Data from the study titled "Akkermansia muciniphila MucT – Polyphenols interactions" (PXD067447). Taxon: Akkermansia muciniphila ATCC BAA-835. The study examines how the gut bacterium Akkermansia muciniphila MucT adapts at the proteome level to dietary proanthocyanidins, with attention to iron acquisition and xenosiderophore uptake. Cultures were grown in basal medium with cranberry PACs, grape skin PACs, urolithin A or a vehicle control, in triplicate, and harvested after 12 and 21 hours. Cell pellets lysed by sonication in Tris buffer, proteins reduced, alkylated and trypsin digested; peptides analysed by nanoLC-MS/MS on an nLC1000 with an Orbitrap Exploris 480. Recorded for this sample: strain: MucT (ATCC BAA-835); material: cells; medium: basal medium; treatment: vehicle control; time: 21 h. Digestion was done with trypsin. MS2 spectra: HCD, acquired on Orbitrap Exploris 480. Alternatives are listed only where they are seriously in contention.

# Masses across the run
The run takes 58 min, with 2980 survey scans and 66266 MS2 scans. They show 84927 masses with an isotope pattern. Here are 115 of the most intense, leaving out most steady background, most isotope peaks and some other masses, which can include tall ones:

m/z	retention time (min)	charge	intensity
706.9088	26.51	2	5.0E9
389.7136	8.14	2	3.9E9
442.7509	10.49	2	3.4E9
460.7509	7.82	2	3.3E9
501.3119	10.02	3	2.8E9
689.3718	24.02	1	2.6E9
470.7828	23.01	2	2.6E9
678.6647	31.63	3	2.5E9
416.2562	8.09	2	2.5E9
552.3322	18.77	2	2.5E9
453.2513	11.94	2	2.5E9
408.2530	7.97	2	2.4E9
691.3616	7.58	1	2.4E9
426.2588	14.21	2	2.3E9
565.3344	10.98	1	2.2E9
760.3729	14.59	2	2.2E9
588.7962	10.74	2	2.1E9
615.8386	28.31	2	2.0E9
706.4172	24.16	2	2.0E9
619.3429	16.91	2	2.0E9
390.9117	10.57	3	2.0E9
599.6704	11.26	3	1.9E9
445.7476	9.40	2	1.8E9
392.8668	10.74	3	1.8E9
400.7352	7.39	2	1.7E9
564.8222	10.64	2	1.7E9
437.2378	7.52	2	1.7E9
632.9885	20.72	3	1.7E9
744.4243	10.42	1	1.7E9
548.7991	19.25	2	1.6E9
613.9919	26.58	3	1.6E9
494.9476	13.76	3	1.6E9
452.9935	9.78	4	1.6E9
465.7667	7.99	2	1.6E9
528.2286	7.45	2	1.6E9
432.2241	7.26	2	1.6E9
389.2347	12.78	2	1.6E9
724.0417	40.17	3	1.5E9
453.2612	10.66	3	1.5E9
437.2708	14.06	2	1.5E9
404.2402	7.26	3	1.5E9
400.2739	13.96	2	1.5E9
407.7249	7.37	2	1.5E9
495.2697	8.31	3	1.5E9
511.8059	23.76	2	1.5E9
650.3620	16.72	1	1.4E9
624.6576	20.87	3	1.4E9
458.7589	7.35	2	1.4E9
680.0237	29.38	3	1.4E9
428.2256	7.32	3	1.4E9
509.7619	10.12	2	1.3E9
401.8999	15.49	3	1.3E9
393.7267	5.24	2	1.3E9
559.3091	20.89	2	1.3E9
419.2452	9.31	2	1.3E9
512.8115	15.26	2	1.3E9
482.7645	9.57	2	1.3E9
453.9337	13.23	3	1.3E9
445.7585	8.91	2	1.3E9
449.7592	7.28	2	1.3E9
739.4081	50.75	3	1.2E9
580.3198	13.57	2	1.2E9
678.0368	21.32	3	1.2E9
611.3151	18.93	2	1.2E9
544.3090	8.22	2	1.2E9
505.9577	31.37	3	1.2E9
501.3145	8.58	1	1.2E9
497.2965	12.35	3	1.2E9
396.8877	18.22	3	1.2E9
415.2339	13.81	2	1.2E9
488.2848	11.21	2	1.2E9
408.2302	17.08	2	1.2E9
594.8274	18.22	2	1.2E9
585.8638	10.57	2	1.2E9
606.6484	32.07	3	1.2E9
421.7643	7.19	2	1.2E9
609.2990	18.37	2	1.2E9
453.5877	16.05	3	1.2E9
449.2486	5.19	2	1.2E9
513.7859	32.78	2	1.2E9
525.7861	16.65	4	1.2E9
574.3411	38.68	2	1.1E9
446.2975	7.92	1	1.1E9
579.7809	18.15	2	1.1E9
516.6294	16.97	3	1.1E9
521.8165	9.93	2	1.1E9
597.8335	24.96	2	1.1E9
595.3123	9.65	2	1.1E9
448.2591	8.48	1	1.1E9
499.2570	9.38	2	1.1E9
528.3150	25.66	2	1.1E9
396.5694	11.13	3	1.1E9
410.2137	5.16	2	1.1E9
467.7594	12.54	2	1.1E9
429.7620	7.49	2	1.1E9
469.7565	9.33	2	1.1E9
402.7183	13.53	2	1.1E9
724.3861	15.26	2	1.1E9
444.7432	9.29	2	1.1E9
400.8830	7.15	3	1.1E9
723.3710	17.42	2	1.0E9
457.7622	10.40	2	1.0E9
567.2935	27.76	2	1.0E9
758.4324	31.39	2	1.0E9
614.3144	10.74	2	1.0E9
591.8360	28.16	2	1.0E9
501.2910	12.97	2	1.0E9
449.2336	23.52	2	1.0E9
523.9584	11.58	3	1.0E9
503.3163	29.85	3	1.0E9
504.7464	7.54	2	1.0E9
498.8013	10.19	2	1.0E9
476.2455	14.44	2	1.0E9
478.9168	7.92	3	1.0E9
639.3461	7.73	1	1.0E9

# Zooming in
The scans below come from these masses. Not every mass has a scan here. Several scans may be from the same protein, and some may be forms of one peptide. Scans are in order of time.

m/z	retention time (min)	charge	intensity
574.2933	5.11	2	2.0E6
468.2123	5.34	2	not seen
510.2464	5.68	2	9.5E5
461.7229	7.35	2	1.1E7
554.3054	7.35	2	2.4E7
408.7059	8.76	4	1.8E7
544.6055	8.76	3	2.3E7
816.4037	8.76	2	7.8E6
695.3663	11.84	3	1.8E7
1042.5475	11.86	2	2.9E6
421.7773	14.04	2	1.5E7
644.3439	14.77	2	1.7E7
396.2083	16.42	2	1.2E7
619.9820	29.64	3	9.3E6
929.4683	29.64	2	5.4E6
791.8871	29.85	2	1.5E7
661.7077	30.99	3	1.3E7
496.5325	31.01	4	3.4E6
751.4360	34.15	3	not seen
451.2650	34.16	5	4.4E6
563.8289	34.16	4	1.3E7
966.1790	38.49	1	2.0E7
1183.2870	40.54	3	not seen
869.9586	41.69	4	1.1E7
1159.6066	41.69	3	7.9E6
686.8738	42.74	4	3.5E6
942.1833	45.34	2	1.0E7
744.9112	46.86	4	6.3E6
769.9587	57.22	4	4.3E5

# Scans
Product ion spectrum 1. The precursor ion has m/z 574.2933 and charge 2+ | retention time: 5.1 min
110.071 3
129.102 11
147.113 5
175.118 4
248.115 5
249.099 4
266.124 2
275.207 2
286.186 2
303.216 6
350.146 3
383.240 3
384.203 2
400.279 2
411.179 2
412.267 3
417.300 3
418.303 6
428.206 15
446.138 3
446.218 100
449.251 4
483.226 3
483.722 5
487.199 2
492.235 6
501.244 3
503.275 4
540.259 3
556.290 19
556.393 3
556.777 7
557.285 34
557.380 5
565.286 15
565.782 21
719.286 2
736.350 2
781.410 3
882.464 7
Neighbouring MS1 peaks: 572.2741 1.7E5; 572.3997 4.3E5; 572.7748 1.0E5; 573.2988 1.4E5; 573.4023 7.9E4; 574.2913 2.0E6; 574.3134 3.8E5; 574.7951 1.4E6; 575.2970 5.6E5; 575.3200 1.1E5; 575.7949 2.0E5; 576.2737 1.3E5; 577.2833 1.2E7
Sequences that fit:
1. QHTHTMHKK - very strong
Peaks accounted for:
110.071 3 imm. H
129.102 11 y1-18
147.113 5 y1
175.118 4 unknown
248.115 5 b2-18
249.099 4 b2-17
266.124 2 b2
275.207 2 y2
286.186 2 unknown
303.216 6 unknown
350.146 3 b3-17
383.240 3 unknown
384.203 2 unknown
400.279 2 unknown
411.179 2 unknown
412.267 3 y3
417.300 3 unknown
418.303 6 unknown
428.206 15 unknown
446.138 3 unknown
446.218 100 unknown
449.251 4 unknown
483.226 3 unknown
483.722 5 unknown
487.199 2 b4-17
492.235 6 b8-18(2+)
501.244 3 b8(2+)
503.275 4 unknown
540.259 3 unknown
556.290 19 unknown
556.393 3 unknown
556.777 7 unknown
557.285 34 unknown
557.380 5 unknown
565.286 15 p-18(2+)
565.782 21 p-17(2+)
719.286 2 b6-17
736.350 2 unknown
781.410 3 y6
882.464 7 y7

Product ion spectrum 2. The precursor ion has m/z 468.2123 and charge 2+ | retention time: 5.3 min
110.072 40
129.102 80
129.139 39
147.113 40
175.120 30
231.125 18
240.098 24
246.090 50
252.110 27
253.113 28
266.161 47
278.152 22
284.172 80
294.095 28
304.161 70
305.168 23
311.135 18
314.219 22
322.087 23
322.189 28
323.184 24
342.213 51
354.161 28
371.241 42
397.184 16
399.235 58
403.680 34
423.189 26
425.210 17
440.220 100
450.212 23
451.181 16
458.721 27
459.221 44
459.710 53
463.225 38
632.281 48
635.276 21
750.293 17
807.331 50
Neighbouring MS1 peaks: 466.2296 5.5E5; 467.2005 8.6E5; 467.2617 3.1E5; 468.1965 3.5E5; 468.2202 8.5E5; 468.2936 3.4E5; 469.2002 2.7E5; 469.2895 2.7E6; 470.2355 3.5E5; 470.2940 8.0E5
Sequences that fit:
1. KQMEDER - very weak
Peaks accounted for:
110.072 40 unknown
129.102 80 unknown
129.139 39 unknown
147.113 40 unknown
175.120 30 y1
231.125 18 unknown
240.098 24 unknown
246.090 50 unknown
252.110 27 unknown
253.113 28 unknown
266.161 47 unknown
278.152 22 unknown
284.172 80 unknown
294.095 28 unknown
304.161 70 y2
305.168 23 unknown
311.135 18 unknown
314.219 22 unknown
322.087 23 unknown
322.189 28 unknown
323.184 24 unknown
342.213 51 unknown
354.161 28 unknown
371.241 42 unknown
397.184 16 unknown
399.235 58 unknown
403.680 34 unknown
423.189 26 unknown
425.210 17 unknown
440.220 100 unknown
450.212 23 unknown
451.181 16 unknown
458.721 27 unknown
459.221 44 unknown
459.710 53 p-17(2+)
463.225 38 unknown
632.281 48 b5
635.276 21 unknown
750.293 17 unknown
807.331 50 y6

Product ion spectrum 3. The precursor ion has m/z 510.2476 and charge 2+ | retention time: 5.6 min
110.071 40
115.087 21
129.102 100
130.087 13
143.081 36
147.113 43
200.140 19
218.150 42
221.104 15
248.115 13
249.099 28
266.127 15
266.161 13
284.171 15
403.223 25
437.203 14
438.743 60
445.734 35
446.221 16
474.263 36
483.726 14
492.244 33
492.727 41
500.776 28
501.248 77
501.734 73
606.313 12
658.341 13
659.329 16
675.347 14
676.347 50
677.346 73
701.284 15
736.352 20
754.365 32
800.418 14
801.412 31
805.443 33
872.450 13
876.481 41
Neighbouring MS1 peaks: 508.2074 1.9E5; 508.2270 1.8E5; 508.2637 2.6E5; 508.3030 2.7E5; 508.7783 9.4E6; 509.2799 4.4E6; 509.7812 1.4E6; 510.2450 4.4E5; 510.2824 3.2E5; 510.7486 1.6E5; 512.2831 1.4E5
Against scan 1, the neutral mass is about 128.09 Da lighter. Shared peaks include scan 1's b2 and y1. Shifted by that mass: that scan's y3 to 284.171 (y2 here), y7 to 754.365 (y6 here).
Sequences that fit:
1. QHTHTMHK - very strong
Peaks accounted for:
110.071 40 imm. H
115.087 21 unknown
129.102 100 y1-18
130.087 13 y1-17
143.081 36 unknown
147.113 43 y1
200.140 19 unknown
218.150 42 unknown
221.104 15 unknown
248.115 13 b2-18
249.099 28 b2-17
266.127 15 b2
266.161 13 y2-18
284.171 15 y2
403.223 25 unknown
437.203 14 y7-18(2+)
438.743 60 unknown
445.734 35 unknown
446.221 16 y7(2+)
474.263 36 unknown
483.726 14 unknown
492.244 33 unknown
492.727 41 unknown
500.776 28 unknown
501.248 77 p-18(2+)
501.734 73 p-17(2+)
606.313 12 unknown
658.341 13 unknown
659.329 16 unknown
675.347 14 unknown
676.347 50 unknown
677.346 73 unknown
701.284 15 unknown
736.352 20 y6-18
754.365 32 y6
800.418 14 unknown
801.412 31 unknown
805.443 33 unknown
872.450 13 unknown
876.481 41 unknown

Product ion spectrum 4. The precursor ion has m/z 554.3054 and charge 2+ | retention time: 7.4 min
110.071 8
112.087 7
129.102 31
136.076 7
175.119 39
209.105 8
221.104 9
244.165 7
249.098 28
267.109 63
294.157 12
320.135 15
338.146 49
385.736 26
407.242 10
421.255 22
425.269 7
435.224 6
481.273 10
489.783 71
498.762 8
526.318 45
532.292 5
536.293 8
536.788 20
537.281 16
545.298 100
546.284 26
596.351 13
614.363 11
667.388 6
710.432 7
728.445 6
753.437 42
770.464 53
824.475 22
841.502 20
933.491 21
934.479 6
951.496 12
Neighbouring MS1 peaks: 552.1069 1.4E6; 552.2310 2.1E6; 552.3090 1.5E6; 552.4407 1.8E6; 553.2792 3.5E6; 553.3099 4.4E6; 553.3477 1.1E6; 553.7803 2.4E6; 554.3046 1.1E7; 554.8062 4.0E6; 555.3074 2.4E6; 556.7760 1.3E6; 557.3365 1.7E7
Sequences that fit:
1. EHAPQTIRR - very strong
Peaks accounted for:
110.071 8 imm. H
112.087 7 imm. R-17
129.102 31 unknown
136.076 7 unknown
175.119 39 y1
209.105 8 int HA
221.104 9 unknown
244.165 7 unknown
249.098 28 b2-18
267.109 63 b2
294.157 12 unknown
320.135 15 b3-18
338.146 49 b3
385.736 26 y6(2+)
407.242 10 unknown
421.255 22 y7(2+)
425.269 7 unknown
435.224 6 unknown
481.273 10 y8-17(2+)
489.783 71 y8(2+)
498.762 8 unknown
526.318 45 unknown
532.292 5 unknown
536.293 8 unknown
536.788 20 unknown
537.281 16 unknown
545.298 100 p-18(2+)
546.284 26 unknown
596.351 13 int PQTIR
614.363 11 unknown
667.388 6 unknown
710.432 7 unknown
728.445 6 unknown
753.437 42 y6-17
770.464 53 y6
824.475 22 y7-17
841.502 20 y7
933.491 21 b8
934.479 6 unknown
951.496 12 unknown

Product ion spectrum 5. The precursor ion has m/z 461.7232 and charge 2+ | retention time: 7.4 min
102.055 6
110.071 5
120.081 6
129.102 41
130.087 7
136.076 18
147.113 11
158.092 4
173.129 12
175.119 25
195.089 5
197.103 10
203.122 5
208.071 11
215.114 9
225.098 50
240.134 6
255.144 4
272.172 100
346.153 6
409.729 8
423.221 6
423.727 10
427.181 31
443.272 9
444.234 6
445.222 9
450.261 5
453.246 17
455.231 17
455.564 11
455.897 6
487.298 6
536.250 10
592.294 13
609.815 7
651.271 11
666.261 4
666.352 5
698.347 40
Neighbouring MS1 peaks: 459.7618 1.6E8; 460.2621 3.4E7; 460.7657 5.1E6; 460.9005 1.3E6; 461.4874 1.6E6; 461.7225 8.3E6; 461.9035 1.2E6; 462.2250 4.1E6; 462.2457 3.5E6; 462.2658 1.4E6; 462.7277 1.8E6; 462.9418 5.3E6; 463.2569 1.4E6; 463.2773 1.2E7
Sequences that fit:
1. SHPVDDPR - very strong
Peaks accounted for:
102.055 6 unknown
110.071 5 imm. H
120.081 6 unknown
129.102 41 unknown
130.087 7 unknown
136.076 18 unknown
147.113 11 unknown
158.092 4 y1-17
173.129 12 unknown
175.119 25 y1
195.089 5 unknown
197.103 10 a2
203.122 5 unknown
208.071 11 unknown
215.114 9 unknown
225.098 50 b2
240.134 6 unknown
255.144 4 y2-17
272.172 100 y2
346.153 6 unknown
409.729 8 unknown
423.221 6 unknown
423.727 10 unknown
427.181 31 int PVDD
443.272 9 unknown
444.234 6 unknown
445.222 9 unknown
450.261 5 unknown
453.246 17 unknown
455.231 17 unknown
455.564 11 unknown
455.897 6 unknown
487.298 6 unknown
536.250 10 b5
592.294 13 unknown
609.815 7 unknown
651.271 11 b6
666.261 4 unknown
666.352 5 unknown
698.347 40 y6

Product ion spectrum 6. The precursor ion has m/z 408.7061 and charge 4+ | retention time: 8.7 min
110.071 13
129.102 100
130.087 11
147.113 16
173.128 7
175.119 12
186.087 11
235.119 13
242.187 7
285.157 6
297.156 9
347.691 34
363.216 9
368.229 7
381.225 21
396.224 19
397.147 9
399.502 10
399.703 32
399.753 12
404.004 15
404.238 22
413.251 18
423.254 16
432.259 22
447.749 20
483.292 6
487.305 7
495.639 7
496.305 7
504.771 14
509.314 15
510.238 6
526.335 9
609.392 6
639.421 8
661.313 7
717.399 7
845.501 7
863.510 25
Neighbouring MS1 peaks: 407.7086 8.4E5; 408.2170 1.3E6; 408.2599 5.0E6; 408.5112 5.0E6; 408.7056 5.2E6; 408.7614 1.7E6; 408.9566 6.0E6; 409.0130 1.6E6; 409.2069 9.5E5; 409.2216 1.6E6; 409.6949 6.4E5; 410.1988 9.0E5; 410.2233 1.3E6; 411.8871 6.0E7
Sequences that fit:
1. SGHDLNNSIHRPER - very strong
Peaks accounted for:
110.071 13 imm. H
129.102 100 unknown
130.087 11 unknown
147.113 16 unknown
173.128 7 unknown
175.119 12 y1
186.087 11 unknown
235.119 13 unknown
242.187 7 unknown
285.157 6 unknown
297.156 9 unknown
347.691 34 y5(2+)
363.216 9 unknown
368.229 7 unknown
381.225 21 unknown
396.224 19 unknown
397.147 9 b4
399.502 10 unknown
399.703 32 unknown
399.753 12 unknown
404.004 15 unknown
404.238 22 unknown
413.251 18 unknown
423.254 16 unknown
432.259 22 unknown
447.749 20 y7(2+)
483.292 6 unknown
487.305 7 unknown
495.639 7 unknown
496.305 7 unknown
504.771 14 y8(2+)
509.314 15 unknown
510.238 6 unknown
526.335 9 unknown
609.392 6 unknown
639.421 8 unknown
661.313 7 unknown
717.399 7 unknown
845.501 7 unknown
863.510 25 unknown

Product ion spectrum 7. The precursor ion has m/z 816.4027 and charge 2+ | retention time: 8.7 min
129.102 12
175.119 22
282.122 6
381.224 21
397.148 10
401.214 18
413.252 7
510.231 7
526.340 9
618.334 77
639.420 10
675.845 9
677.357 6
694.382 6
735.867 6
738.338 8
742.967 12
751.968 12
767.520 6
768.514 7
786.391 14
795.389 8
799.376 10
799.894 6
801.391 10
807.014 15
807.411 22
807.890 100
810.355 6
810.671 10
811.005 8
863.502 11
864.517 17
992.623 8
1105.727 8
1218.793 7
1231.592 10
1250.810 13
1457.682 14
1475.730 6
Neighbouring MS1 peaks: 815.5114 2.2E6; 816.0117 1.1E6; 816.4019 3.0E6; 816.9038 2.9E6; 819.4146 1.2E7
Sequences that fit:
1. SGHDLNNSIHRPER - strong
Peaks accounted for:
129.102 12 unknown
175.119 22 y1
282.122 6 b3
381.224 21 unknown
397.148 10 b4
401.214 18 y3
413.252 7 unknown
510.231 7 b5
526.340 9 unknown
618.334 77 y10(2+)
639.420 10 unknown
675.845 9 y11(2+)
677.357 6 y5-17
694.382 6 y5
735.867 6 y12-17(2+)
738.338 8 unknown
742.967 12 unknown
751.968 12 unknown
767.520 6 unknown
768.514 7 unknown
786.391 14 unknown
795.389 8 unknown
799.376 10 unknown
799.894 6 unknown
801.391 10 unknown
807.014 15 unknown
807.411 22 unknown
807.890 100 p-17(2+)
810.355 6 unknown
810.671 10 unknown
811.005 8 unknown
863.502 11 unknown
864.517 17 unknown
992.623 8 unknown
1105.727 8 unknown
1218.793 7 unknown
1231.592 10 b11
1250.810 13 unknown
1457.682 14 b13
1475.730 6 unknown

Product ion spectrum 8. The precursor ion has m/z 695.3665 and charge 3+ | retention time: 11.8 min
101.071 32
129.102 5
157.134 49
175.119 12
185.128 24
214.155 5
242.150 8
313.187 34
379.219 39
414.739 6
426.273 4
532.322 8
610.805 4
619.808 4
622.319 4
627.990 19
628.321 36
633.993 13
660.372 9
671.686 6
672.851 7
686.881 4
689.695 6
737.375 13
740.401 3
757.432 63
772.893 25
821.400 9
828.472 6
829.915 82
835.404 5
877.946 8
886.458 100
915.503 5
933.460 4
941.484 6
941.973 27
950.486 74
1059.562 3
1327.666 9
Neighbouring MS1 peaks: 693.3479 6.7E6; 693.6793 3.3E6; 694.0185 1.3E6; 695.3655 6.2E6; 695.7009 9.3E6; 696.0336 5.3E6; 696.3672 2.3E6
Sequences that fit:
1. ALQLNAEREGSSAPQTQKR - very strong
Peaks accounted for:
101.071 32 imm. Q
129.102 5 unknown
157.134 49 a2
175.119 12 y1
185.128 24 b2
214.155 5 int LQ-28
242.150 8 int LQ
313.187 34 b3
379.219 39 y6(2+)
414.739 6 y7(2+)
426.273 4 b4
532.322 8 y4
610.805 4 unknown
619.808 4 b12-18(2+)
622.319 4 unknown
627.990 19 unknown
628.321 36 unknown
633.993 13 y17(3+)
660.372 9 unknown
671.686 6 y18(3+)
672.851 7 y12(2+)
686.881 4 unknown
689.695 6 p-17(3+)
737.375 13 y13(2+)
740.401 3 b7
757.432 63 y6
772.893 25 y14(2+)
821.400 9 y15-17(2+)
828.472 6 y7
829.915 82 y15(2+)
835.404 5 unknown
877.946 8 y16-17(2+)
886.458 100 y16(2+)
915.503 5 y8
933.460 4 unknown
941.484 6 y17-18(2+)
941.973 27 y17-17(2+)
950.486 74 y17(2+)
1059.562 3 y10
1327.666 9 b13

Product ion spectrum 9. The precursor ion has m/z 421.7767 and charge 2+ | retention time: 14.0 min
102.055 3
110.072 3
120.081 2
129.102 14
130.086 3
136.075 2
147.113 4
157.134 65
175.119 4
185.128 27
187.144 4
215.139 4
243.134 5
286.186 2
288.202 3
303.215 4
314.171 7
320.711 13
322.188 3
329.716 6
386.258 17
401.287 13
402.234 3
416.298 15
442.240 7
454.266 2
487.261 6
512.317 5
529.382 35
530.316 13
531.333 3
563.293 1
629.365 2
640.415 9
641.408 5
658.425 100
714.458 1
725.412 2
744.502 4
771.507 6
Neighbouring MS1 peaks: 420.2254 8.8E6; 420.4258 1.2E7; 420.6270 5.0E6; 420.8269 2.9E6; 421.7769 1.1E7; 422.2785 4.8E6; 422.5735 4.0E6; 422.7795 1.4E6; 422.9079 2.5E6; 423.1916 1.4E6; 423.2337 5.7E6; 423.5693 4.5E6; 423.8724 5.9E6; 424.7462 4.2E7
Sequences that fit:
1. ALEIIRK - strong
Peaks accounted for:
102.055 3 imm. E
110.072 3 unknown
120.081 2 unknown
129.102 14 y1-18
130.086 3 y1-17
136.075 2 unknown
147.113 4 y1
157.134 65 a2
175.119 4 unknown
185.128 27 b2
187.144 4 unknown
215.139 4 int LE-28
243.134 5 int LE
286.186 2 y2-17
288.202 3 unknown
303.215 4 y2
314.171 7 b3
320.711 13 y5-18(2+)
322.188 3 unknown
329.716 6 y5(2+)
386.258 17 y6(2+)
401.287 13 unknown
402.234 3 unknown
416.298 15 y3
442.240 7 unknown
454.266 2 unknown
487.261 6 unknown
512.317 5 int EIIR
529.382 35 y4
530.316 13 unknown
531.333 3 unknown
563.293 1 unknown
629.365 2 unknown
640.415 9 y5-18
641.408 5 unknown
658.425 100 y5
714.458 1 unknown
725.412 2 unknown
744.502 4 unknown
771.507 6 y6

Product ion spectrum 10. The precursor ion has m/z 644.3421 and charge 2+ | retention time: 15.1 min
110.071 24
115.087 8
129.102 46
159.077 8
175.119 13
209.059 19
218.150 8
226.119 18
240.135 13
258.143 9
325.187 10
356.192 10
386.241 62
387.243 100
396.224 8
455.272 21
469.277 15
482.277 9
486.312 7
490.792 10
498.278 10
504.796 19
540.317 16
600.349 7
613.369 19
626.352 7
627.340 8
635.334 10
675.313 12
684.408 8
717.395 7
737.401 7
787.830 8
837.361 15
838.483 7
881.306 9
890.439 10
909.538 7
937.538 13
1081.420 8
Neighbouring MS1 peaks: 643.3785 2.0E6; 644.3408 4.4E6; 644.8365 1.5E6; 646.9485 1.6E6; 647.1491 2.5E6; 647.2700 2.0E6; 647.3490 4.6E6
Sequences that fit:
1. KNKELPQVAASC - strong
Peaks accounted for:
110.071 24 unknown
115.087 8 unknown
129.102 46 unknown
159.077 8 unknown
175.119 13 unknown
209.059 19 y2
218.150 8 unknown
226.119 18 b2-17
240.135 13 unknown
258.143 9 unknown
325.187 10 int PQV
356.192 10 unknown
386.241 62 unknown
387.243 100 unknown
396.224 8 int PQVA
455.272 21 unknown
469.277 15 b8(2+)
482.277 9 b4-18
486.312 7 unknown
490.792 10 unknown
498.278 10 unknown
504.796 19 b9(2+)
540.317 16 b10(2+)
600.349 7 unknown
613.369 19 b5
626.352 7 unknown
627.340 8 unknown
635.334 10 p-18(2+)
675.313 12 y7
684.408 8 unknown
717.395 7 unknown
737.401 7 unknown
787.830 8 unknown
837.361 15 unknown
838.483 7 b7
881.306 9 unknown
890.439 10 unknown
909.538 7 unknown
937.538 13 b8
1081.420 8 unknown

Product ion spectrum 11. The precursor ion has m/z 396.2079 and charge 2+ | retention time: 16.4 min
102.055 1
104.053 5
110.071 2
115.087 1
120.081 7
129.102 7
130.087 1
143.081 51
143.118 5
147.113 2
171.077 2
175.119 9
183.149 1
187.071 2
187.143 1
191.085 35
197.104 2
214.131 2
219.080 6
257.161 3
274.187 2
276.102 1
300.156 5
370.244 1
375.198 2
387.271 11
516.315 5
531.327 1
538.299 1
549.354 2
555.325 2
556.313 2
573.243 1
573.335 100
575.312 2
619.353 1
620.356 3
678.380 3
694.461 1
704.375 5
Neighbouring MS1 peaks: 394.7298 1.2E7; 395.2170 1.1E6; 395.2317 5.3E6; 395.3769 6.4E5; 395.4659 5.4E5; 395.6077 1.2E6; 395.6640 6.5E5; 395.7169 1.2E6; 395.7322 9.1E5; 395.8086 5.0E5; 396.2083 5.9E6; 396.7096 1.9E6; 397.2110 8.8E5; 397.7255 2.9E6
Sequences that fit:
1. SMGELVR - very strong
Peaks accounted for:
102.055 1 imm. E
104.053 5 imm. M
110.071 2 unknown
115.087 1 unknown
120.081 7 unknown
129.102 7 unknown
130.087 1 unknown
143.081 51 unknown
143.118 5 unknown
147.113 2 unknown
171.077 2 unknown
175.119 9 y1
183.149 1 unknown
187.071 2 int GE
187.143 1 unknown
191.085 35 a2
197.104 2 unknown
214.131 2 unknown
219.080 6 b2
257.161 3 y2-17
274.187 2 y2
276.102 1 b3
300.156 5 int GEL
370.244 1 y3-17
375.198 2 unknown
387.271 11 y3
516.315 5 y4
531.327 1 unknown
538.299 1 unknown
549.354 2 unknown
555.325 2 y5-18
556.313 2 y5-17
573.243 1 unknown
573.335 100 y5
575.312 2 unknown
619.353 1 unknown
620.356 3 unknown
678.380 3 unknown
694.461 1 unknown
704.375 5 y6

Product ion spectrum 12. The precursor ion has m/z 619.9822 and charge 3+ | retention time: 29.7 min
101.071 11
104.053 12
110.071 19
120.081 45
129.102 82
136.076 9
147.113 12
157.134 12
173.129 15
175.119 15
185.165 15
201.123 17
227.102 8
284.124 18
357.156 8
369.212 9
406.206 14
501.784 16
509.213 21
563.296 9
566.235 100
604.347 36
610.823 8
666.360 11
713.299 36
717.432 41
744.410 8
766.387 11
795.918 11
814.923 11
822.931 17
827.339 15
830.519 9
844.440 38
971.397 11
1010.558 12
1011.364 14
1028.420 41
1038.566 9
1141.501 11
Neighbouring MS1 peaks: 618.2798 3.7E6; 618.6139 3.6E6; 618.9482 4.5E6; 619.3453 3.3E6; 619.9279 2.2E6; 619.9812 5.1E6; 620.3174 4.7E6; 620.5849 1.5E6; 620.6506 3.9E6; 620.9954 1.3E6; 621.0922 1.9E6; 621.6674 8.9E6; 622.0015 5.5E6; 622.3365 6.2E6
Sequences that fit:
1. FKGASIILGGSNFGCGSSR - very strong
Peaks accounted for:
101.071 11 unknown
104.053 12 unknown
110.071 19 unknown
120.081 45 imm. F
129.102 82 unknown
136.076 9 unknown
147.113 12 unknown
157.134 12 unknown
173.129 15 int SI-28
175.119 15 y1
185.165 15 unknown
201.123 17 int SI
227.102 8 unknown
284.124 18 unknown
357.156 8 y7(2+)
369.212 9 unknown
406.206 14 y4
501.784 16 unknown
509.213 21 y5
563.296 9 unknown
566.235 100 y6
604.347 36 b6
610.823 8 unknown
666.360 11 b14-18(2+)
713.299 36 y7
717.432 41 b7
744.410 8 unknown
766.387 11 unknown
795.918 11 unknown
814.923 11 unknown
822.931 17 unknown
827.339 15 y8
830.519 9 b8
844.440 38 unknown
971.397 11 y10
1010.558 12 unknown
1011.364 14 unknown
1028.420 41 y11
1038.566 9 unknown
1141.501 11 y12

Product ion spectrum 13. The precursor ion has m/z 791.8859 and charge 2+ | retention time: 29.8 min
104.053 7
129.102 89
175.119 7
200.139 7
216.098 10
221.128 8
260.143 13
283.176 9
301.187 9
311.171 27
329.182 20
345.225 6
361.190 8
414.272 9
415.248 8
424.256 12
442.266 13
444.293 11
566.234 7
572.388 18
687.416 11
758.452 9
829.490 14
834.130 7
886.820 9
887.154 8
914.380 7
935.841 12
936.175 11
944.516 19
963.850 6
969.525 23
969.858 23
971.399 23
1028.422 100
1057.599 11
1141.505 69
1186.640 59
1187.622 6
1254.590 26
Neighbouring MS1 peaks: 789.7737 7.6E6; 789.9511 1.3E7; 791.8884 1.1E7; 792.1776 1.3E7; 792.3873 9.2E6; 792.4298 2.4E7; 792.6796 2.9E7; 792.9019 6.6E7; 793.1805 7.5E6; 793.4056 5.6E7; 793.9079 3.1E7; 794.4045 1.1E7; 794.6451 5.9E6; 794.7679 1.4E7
Relative to scan 12, the neutral mass is about 275.17 Da lighter. Shared peaks include scan 12's y1, y6, y10, y11 and y12. Shifted by that mass: that scan's b6 to 329.182 (b4 here), b7 to 442.266 (b5 here).
Sequences that fit:
1. GASIILGGSNFGCGSSR - very strong
Peaks accounted for:
104.053 7 unknown
129.102 89 unknown
175.119 7 y1
200.139 7 unknown
216.098 10 b3
221.128 8 unknown
260.143 13 unknown
283.176 9 unknown
301.187 9 a4
311.171 27 b4-18
329.182 20 b4
345.225 6 unknown
361.190 8 unknown
414.272 9 a5
415.248 8 unknown
424.256 12 b5-18
442.266 13 b5
444.293 11 unknown
566.234 7 y6
572.388 18 unknown
687.416 11 unknown
758.452 9 unknown
829.490 14 unknown
834.130 7 unknown
886.820 9 unknown
887.154 8 unknown
914.380 7 y9
935.841 12 unknown
936.175 11 unknown
944.516 19 unknown
963.850 6 unknown
969.525 23 unknown
969.858 23 unknown
971.399 23 y10
1028.422 100 y11
1057.599 11 unknown
1141.505 69 y12
1186.640 59 unknown
1187.622 6 unknown
1254.590 26 y13

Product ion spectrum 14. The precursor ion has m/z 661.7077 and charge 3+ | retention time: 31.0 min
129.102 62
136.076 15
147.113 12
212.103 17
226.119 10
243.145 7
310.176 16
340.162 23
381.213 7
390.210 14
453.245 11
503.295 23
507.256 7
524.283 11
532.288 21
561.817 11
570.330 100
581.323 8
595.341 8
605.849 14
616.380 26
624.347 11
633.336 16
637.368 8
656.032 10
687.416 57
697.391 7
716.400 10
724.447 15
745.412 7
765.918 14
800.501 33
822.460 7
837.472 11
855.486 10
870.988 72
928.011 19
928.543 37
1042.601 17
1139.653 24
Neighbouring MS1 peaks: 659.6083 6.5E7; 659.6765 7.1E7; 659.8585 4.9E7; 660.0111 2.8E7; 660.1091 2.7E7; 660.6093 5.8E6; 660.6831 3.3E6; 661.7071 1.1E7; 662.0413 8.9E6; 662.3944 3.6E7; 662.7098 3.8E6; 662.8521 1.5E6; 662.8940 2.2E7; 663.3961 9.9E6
Sequences that fit:
1. KNPLHALRELTDTLAYK - very strong
Peaks accounted for:
129.102 62 y1-18
136.076 15 imm. Y
147.113 12 y1
212.103 17 unknown
226.119 10 b2-17
243.145 7 b2
310.176 16 y2
340.162 23 unknown
381.213 7 y3
390.210 14 unknown
453.245 11 unknown
503.295 23 unknown
507.256 7 unknown
524.283 11 unknown
532.288 21 unknown
561.817 11 unknown
570.330 100 unknown
581.323 8 unknown
595.341 8 y5
605.849 14 unknown
616.380 26 unknown
624.347 11 unknown
633.336 16 unknown
637.368 8 b11(2+)
656.032 10 p-17(3+)
687.416 57 unknown
697.391 7 y12(2+)
716.400 10 unknown
724.447 15 unknown
745.412 7 b13(2+)
765.918 14 y13(2+)
800.501 33 unknown
822.460 7 y14(2+)
837.472 11 b15(2+)
855.486 10 unknown
870.988 72 y15(2+)
928.011 19 y16(2+)
928.543 37 unknown
1042.601 17 unknown
1139.653 24 unknown
Probably mixed in: IAPNQLAIIASGR (2+, m/z 662.39): y4 390.210, y5 503.295, b5 524.283, y6 616.380, y7 687.416, y8 800.501, y10 1042.601, y11 1139.653

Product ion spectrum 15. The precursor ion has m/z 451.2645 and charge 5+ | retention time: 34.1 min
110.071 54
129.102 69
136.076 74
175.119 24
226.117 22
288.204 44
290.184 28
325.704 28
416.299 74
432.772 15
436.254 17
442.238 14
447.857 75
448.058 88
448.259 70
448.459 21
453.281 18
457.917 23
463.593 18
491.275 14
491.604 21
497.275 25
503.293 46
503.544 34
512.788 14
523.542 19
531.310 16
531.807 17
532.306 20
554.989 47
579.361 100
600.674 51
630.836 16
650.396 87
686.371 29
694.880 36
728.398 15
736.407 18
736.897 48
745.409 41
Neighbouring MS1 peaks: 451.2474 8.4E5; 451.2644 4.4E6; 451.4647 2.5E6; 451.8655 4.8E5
Against scan 14, this peptide measures about 269.18 Da heavier. Shared peaks include that scan's b13(2+). Shifted by that mass: scan 14's y1 to 416.299 (y3 here), y2 to 579.361 (y4 here), y3 to 650.396 (y5 here).
Sequences that fit:
1. KNPLHALRELTDTLAYKIR - very strong
Peaks accounted for:
110.071 54 imm. H
129.102 69 unknown
136.076 74 imm. Y
175.119 24 y1
226.117 22 b2-17
288.204 44 y2
290.184 28 y4(2+)
325.704 28 y5(2+)
416.299 74 y3
432.772 15 y7(2+)
436.254 17 b4-17
442.238 14 unknown
447.857 75 p-17(5+)
448.058 88 p-17(5+) isotope
448.259 70 p-17(5+) 2nd isotope
448.459 21 p-17(5+) 3rd isotope
453.281 18 b4
457.917 23 unknown
463.593 18 b12(3+)
491.275 14 unknown
491.604 21 unknown
497.275 25 b13(3+)
503.293 46 unknown
503.544 34 unknown
512.788 14 unknown
523.542 19 unknown
531.310 16 y13(3+)
531.807 17 y9-18(2+)
532.306 20 y9-18(2+) isotope
554.989 47 y14(3+)
579.361 100 y4
600.674 51 y15(3+)
630.836 16 unknown
650.396 87 y5
686.371 29 b12-17(2+)
694.880 36 b12(2+)
728.398 15 unknown
736.407 18 b13-18(2+)
736.897 48 b13-17(2+)
745.409 41 b13(2+)

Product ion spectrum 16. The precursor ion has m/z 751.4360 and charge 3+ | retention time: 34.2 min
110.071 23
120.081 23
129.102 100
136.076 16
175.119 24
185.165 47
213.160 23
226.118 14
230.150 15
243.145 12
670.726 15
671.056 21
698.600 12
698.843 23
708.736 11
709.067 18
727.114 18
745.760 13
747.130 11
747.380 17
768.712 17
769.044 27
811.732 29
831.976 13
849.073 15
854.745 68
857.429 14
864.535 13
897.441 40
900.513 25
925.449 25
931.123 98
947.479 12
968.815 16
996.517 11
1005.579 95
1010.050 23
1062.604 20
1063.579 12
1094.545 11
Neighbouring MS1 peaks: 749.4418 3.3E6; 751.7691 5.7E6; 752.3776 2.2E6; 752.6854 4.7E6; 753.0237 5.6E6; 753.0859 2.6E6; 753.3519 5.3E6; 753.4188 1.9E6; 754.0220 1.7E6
Relative to scan 14, this peptide measures about 269.18 Da heavier. Recurring here: that scan's b2. Moved by the same mass, divided by the ion's charge: scan 14's y5 to 864.535 (y7 here), y12(2+) to 831.976 (y14(2+) here), y13(2+) to 900.513 (y15(2+) here), y15(2+) to 1005.579 (y17(2+) here), y16(2+) to 1062.604 (y18(2+) here).
Sequences that fit:
1. KNPLHALRELTDTLAYKIR - strong
Peaks accounted for:
110.071 23 imm. H
120.081 23 unknown
129.102 100 unknown
136.076 16 imm. Y
175.119 24 y1
185.165 47 unknown
213.160 23 unknown
226.118 14 b2-17
230.150 15 unknown
243.145 12 b2
670.726 15 y17(3+)
671.056 21 y17(3+) isotope
698.600 12 unknown
698.843 23 unknown
708.736 11 y18(3+)
709.067 18 y18(3+) isotope
727.114 18 unknown
745.760 13 p-17(3+)
747.130 11 unknown
747.380 17 unknown
768.712 17 unknown
769.044 27 unknown
811.732 29 unknown
831.976 13 y14(2+)
849.073 15 unknown
854.745 68 unknown
857.429 14 unknown
864.535 13 y7
897.441 40 unknown
900.513 25 y15(2+)
925.449 25 unknown
931.123 98 unknown
947.479 12 unknown
968.815 16 unknown
996.517 11 unknown
1005.579 95 y17(2+)
1010.050 23 unknown
1062.604 20 y18(2+)
1063.579 12 y9-17
1094.545 11 unknown

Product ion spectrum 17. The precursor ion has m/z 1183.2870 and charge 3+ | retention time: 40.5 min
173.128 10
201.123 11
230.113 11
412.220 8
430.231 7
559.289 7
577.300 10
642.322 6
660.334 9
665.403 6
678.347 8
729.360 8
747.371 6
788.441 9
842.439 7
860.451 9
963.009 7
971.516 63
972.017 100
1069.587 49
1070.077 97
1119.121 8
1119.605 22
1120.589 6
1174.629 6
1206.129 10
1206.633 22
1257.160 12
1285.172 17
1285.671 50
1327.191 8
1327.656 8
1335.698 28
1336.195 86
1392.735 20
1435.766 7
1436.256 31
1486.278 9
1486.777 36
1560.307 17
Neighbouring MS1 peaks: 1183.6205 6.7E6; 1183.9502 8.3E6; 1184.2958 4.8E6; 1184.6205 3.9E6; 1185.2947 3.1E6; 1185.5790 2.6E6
Sequences that fit:
1. SLTQFTSITGTC[Propionamide]VPVPGPDMDTDRIIPARFLK - weak
Peaks accounted for:
173.128 10 a2
201.123 11 b2
230.113 11 unknown
412.220 8 b4-18
430.231 7 b4
559.289 7 b5-18
577.300 10 b5
642.322 6 unknown
660.334 9 b6-18
665.403 6 y11(2+)
678.347 8 b6
729.360 8 unknown
747.371 6 b7-18
788.441 9 y13(2+)
842.439 7 unknown
860.451 9 b8-18
963.009 7 y17-17(2+)
971.516 63 y17(2+)
972.017 100 y17(2+) isotope
1069.587 49 y19(2+)
1070.077 97 unknown
1119.121 8 y20(2+)
1119.605 22 unknown
1120.589 6 unknown
1174.629 6 unknown
1206.129 10 y21(2+)
1206.633 22 y21(2+) isotope
1257.160 12 unknown
1285.172 17 y23(2+)
1285.671 50 unknown
1327.191 8 y24-17(2+)
1327.656 8 unknown
1335.698 28 y24(2+)
1336.195 86 y24(2+) isotope
1392.735 20 unknown
1435.766 7 y26(2+)
1436.256 31 unknown
1486.278 9 y27(2+)
1486.777 36 unknown
1560.307 17 unknown

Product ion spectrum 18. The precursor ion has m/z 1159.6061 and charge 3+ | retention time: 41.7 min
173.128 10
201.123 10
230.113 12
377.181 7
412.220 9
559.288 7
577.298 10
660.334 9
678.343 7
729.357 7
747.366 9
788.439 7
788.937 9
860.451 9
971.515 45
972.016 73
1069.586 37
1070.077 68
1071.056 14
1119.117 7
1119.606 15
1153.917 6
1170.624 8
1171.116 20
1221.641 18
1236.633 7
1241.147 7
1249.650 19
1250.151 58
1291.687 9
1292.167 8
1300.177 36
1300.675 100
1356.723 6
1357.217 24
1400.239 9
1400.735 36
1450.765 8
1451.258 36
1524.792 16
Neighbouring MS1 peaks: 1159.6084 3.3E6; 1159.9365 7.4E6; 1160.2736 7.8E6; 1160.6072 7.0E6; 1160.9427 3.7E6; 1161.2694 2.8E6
Sequences that fit:
1. SLTQFTSITGTCVPVPGPDMDTDRIIPARFLK - strong
Peaks accounted for:
173.128 10 a2
201.123 10 b2
230.113 12 unknown
377.181 7 int TQF
412.220 9 b4-18
559.288 7 b5-18
577.298 10 b5
660.334 9 b6-18
678.343 7 b6
729.357 7 unknown
747.366 9 b7-18
788.439 7 y13(2+)
788.937 9 y13(2+) isotope
860.451 9 b8-18
971.515 45 y17(2+)
972.016 73 y17(2+) isotope
1069.586 37 y19(2+)
1070.077 68 unknown
1071.056 14 unknown
1119.117 7 y20(2+)
1119.606 15 unknown
1153.917 6 p-17(3+)
1170.624 8 y21(2+)
1171.116 20 y21(2+) isotope
1221.641 18 unknown
1236.633 7 unknown
1241.147 7 y23-17(2+)
1249.650 19 y23(2+)
1250.151 58 unknown
1291.687 9 unknown
1292.167 8 unknown
1300.177 36 y24(2+)
1300.675 100 y24(2+) isotope
1356.723 6 y25(2+)
1357.217 24 unknown
1400.239 9 y26(2+)
1400.735 36 unknown
1450.765 8 y27(2+)
1451.258 36 unknown
1524.792 16 unknown

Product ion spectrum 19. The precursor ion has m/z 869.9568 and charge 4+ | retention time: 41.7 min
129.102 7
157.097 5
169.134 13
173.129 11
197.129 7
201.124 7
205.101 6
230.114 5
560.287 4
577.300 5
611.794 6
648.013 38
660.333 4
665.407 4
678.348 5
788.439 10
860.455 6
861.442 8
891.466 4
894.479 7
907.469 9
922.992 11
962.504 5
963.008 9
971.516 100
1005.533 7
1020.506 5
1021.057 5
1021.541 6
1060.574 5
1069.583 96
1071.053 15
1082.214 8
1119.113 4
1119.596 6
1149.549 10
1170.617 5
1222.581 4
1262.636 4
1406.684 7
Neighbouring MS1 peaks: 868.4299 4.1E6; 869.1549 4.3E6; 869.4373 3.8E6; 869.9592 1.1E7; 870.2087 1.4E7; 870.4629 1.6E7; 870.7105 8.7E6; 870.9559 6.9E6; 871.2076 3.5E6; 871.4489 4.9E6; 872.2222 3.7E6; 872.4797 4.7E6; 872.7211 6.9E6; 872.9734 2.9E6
Same neutral mass as scan 18, in a different charge state and at about the same time. The peaks in common include that scan's b2, b5, b6, y13(2+), y17(2+), y19(2+), y20(2+) and y21(2+).
Sequences that fit:
1. SLTQFTSITGTCVPVPGPDMDTDRIIPARFLK - strong
Peaks accounted for:
129.102 7 y1-18
157.097 5 unknown
169.134 13 int VP-28
173.129 11 a2
197.129 7 int VP
201.124 7 b2
205.101 6 unknown
230.114 5 int TQ
560.287 4 unknown
577.300 5 b5
611.794 6 unknown
648.013 38 y17(3+)
660.333 4 b6-18
665.407 4 y11(2+)
678.348 5 b6
788.439 10 y13(2+)
860.455 6 b8-18
861.442 8 b8-17
891.466 4 unknown
894.479 7 y15(2+)
907.469 9 unknown
922.992 11 y16(2+)
962.504 5 y17-18(2+)
963.008 9 y17-17(2+)
971.516 100 y17(2+)
1005.533 7 unknown
1020.506 5 unknown
1021.057 5 y18(2+)
1021.541 6 unknown
1060.574 5 y19-18(2+)
1069.583 96 y19(2+)
1071.053 15 unknown
1082.214 8 unknown
1119.113 4 y20(2+)
1119.596 6 unknown
1149.549 10 unknown
1170.617 5 y21(2+)
1222.581 4 b12-18
1262.636 4 unknown
1406.684 7 unknown
Probably mixed in: YGIGSIEEAEQLCLSK (2+, m/z 870.43): y8 891.466, y9 1020.506, y10 1149.549, y11 1262.636, y13 1406.684

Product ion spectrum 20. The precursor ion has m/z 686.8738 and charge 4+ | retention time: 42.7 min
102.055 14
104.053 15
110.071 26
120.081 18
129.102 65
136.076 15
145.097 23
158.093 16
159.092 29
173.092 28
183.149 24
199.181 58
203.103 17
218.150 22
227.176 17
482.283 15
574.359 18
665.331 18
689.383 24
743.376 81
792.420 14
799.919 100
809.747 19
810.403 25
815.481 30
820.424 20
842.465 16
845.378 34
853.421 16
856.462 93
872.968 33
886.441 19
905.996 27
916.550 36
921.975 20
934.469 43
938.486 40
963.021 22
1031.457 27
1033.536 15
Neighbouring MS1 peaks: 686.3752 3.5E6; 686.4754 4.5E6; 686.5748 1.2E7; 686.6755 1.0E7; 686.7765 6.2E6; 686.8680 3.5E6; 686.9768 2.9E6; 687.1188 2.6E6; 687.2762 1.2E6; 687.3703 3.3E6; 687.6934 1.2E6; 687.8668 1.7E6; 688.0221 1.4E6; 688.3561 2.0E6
Sequences that fit:
1. EALTRGRWDSIAELLVNMDAVEKK - strong
Peaks accounted for:
102.055 14 a1
104.053 15 imm. M
110.071 26 unknown
120.081 18 unknown
129.102 65 y1-18
136.076 15 unknown
145.097 23 unknown
158.093 16 unknown
159.092 29 imm. W
173.092 28 a2
183.149 24 unknown
199.181 58 int LL-28
203.103 17 unknown
218.150 22 unknown
227.176 17 int LL
482.283 15 unknown
574.359 18 y5
665.331 18 unknown
689.383 24 y6
743.376 81 b13(2+)
792.420 14 unknown
799.919 100 b14(2+)
809.747 19 unknown
810.403 25 unknown
815.481 30 unknown
820.424 20 y7
842.465 16 unknown
845.378 34 unknown
853.421 16 unknown
856.462 93 b15(2+)
872.968 33 unknown
886.441 19 unknown
905.996 27 b16(2+)
916.550 36 unknown
921.975 20 unknown
934.469 43 y8
938.486 40 unknown
963.021 22 b17(2+)
1031.457 27 unknown
1033.536 15 y9

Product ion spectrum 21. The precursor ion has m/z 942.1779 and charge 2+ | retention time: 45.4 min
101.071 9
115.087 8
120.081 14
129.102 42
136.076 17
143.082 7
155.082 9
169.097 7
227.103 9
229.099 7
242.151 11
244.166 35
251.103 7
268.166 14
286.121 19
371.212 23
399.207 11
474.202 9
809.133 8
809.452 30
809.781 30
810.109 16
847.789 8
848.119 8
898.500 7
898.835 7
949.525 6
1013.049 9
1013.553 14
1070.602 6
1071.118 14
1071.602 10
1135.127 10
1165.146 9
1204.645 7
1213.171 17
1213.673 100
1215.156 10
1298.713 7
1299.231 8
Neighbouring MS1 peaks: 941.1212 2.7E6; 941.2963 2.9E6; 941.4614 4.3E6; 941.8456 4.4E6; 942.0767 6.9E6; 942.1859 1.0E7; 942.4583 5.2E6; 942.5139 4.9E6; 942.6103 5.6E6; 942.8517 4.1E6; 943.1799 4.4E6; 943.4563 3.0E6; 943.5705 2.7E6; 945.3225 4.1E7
Sequences that fit: no reliable match

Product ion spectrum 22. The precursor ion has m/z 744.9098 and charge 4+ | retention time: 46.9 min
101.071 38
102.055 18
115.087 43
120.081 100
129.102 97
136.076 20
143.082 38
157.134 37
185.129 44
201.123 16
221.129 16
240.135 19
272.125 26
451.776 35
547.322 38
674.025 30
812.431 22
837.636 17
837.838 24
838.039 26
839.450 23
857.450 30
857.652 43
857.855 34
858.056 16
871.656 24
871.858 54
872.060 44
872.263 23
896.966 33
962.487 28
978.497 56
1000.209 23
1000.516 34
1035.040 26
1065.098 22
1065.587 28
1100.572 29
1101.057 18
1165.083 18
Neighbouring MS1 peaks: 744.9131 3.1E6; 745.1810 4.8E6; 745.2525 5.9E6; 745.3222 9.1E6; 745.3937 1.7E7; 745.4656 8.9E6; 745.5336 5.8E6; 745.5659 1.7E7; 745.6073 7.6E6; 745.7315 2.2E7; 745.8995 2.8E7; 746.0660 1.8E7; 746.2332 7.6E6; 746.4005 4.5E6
Sequences that fit: no reliable match

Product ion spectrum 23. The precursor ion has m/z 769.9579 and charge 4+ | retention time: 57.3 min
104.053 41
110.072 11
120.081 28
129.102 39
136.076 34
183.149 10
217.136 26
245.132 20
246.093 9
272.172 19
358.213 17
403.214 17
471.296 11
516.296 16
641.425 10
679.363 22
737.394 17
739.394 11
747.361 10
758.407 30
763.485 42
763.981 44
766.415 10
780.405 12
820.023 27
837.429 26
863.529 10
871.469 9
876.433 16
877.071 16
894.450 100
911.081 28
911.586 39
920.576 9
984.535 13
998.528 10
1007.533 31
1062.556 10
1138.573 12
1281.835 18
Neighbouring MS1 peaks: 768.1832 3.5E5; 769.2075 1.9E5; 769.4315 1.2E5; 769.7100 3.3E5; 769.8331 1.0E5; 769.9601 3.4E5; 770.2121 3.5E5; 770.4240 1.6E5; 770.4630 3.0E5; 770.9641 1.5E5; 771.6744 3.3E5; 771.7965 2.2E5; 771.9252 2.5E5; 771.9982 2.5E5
Sequences that fit:
1. MNIKTLKILIIPFLLSVMLGGTYLMPR selected as M+1 - very strong
Peaks accounted for:
104.053 41 imm. M
110.072 11 unknown
120.081 28 imm. F
129.102 39 unknown
136.076 34 imm. Y
183.149 10 unknown
217.136 26 int ML-28
245.132 20 int ML
246.093 9 b2
272.172 19 y2
358.213 17 int IPF
403.214 17 y3
471.296 11 int IIPF
516.296 16 y4
641.425 10 b11(2+)
679.363 22 y5
737.394 17 unknown
739.394 11 unknown
747.361 10 unknown
758.407 30 unknown
763.485 42 b13(2+)
763.981 44 b13(2+) isotope
766.415 10 unknown
780.405 12 y6
820.023 27 b14(2+)
837.429 26 y7
863.529 10 unknown
871.469 9 unknown
876.433 16 y8-18
877.071 16 unknown
894.450 100 y8
911.081 28 b16-18(2+)
911.586 39 b16-18(2+) isotope
920.576 9 unknown
984.535 13 unknown
998.528 10 unknown
1007.533 31 y9
1062.556 10 unknown
1138.573 12 y10
1281.835 18 b11

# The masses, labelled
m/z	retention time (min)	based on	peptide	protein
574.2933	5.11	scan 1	QHTHTMHKK	Fucosyltransferase C-terminal domain-containing protein (B2UQ63)
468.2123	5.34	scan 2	KQMEDER (only a guess)	Tetratricopeptide TPR_2 repeat protein (B2UNP0), if the peptide is right
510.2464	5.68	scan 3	QHTHTMHK	Fucosyltransferase C-terminal domain-containing protein (B2UQ63)
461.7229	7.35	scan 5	SHPVDDPR	3-isopropylmalate dehydratase (B2UPW9)
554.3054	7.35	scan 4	EHAPQTIRR	3-isopropylmalate dehydratase (B2UPW9)
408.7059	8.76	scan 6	SGHDLNNSIHRPER	Methanolan biosynthesis EpsI domain-containing protein (B2UL18)
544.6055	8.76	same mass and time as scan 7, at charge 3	SGHDLNNSIHRPER	Methanolan biosynthesis EpsI domain-containing protein (B2UL18)
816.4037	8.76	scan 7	SGHDLNNSIHRPER	Methanolan biosynthesis EpsI domain-containing protein (B2UL18)
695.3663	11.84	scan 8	ALQLNAEREGSSAPQTQKR	Sel1 domain protein repeat-containing protein (B2UMB9)
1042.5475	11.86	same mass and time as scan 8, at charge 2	ALQLNAEREGSSAPQTQKR	Sel1 domain protein repeat-containing protein (B2UMB9)
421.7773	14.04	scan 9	ALEIIRK	Fucosyltransferase C-terminal domain-containing protein (B2UQ63)
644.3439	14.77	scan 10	KNKELPQVAASC	3-isopropylmalate dehydratase (B2UPW9)
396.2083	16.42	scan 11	SMGELVR	Aminotransferase class I and II (B2UL36)
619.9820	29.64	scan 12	FKGASIILGGSNFGCGSSR	3-isopropylmalate dehydratase (B2UPW9)
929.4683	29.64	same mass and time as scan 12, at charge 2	FKGASIILGGSNFGCGSSR	3-isopropylmalate dehydratase (B2UPW9)
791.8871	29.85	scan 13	GASIILGGSNFGCGSSR	3-isopropylmalate dehydratase (B2UPW9)
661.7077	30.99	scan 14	KNPLHALRELTDTLAYK	Fucosyltransferase C-terminal domain-containing protein (B2UQ63)
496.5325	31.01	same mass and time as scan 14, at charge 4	KNPLHALRELTDTLAYK	Fucosyltransferase C-terminal domain-containing protein (B2UQ63)
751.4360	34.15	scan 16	KNPLHALRELTDTLAYKIR	Fucosyltransferase C-terminal domain-containing protein (B2UQ63)
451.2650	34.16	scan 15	KNPLHALRELTDTLAYKIR	Fucosyltransferase C-terminal domain-containing protein (B2UQ63)
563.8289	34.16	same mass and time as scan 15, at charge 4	KNPLHALRELTDTLAYKIR	Fucosyltransferase C-terminal domain-containing protein (B2UQ63)
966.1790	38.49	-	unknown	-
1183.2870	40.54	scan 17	SLTQFTSITGTC[Propionamide]VPVPGPDMDTDRIIPARFLK (only a guess)	3-isopropylmalate dehydratase (B2UPW9), if the peptide is right
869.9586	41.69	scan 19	SLTQFTSITGTCVPVPGPDMDTDRIIPARFLK	3-isopropylmalate dehydratase (B2UPW9)
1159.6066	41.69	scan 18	SLTQFTSITGTCVPVPGPDMDTDRIIPARFLK	3-isopropylmalate dehydratase (B2UPW9)
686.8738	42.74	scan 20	EALTRGRWDSIAELLVNMDAVEKK	3-isopropylmalate dehydratase (B2UPW9)
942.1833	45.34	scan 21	unknown	-
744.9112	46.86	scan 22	unknown	-
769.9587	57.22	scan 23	MNIKTLKILIIPFLLSVMLGGTYLMPR selected as M+1	Methanolan biosynthesis EpsI domain-containing protein (B2UL18)

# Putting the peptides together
- Scans 1, 3, 9, 14, 15 and 16: 5 peptides of Fucosyltransferase C-terminal domain-containing protein (Amuc_0762, B2UQ63). These scans cover residues 150-158, 250-256 and 314-332 of its 343 residues.
- Scans 4, 5, 10, 12, 13, 18, 19 and 20: 7 peptides of 3-isopropylmalate dehydratase (Amuc_0667, B2UPW9). These scans cover residues 2-33, 58-93 and 168-202 of its 202 residues. Scan 17 may belong here too.
- Scans 6, 7 and 23: 2 peptides of Methanolan biosynthesis EpsI domain-containing protein (Amuc_1469, B2UL18). These scans cover residues 1-27 and 100-113 of its 240 residues.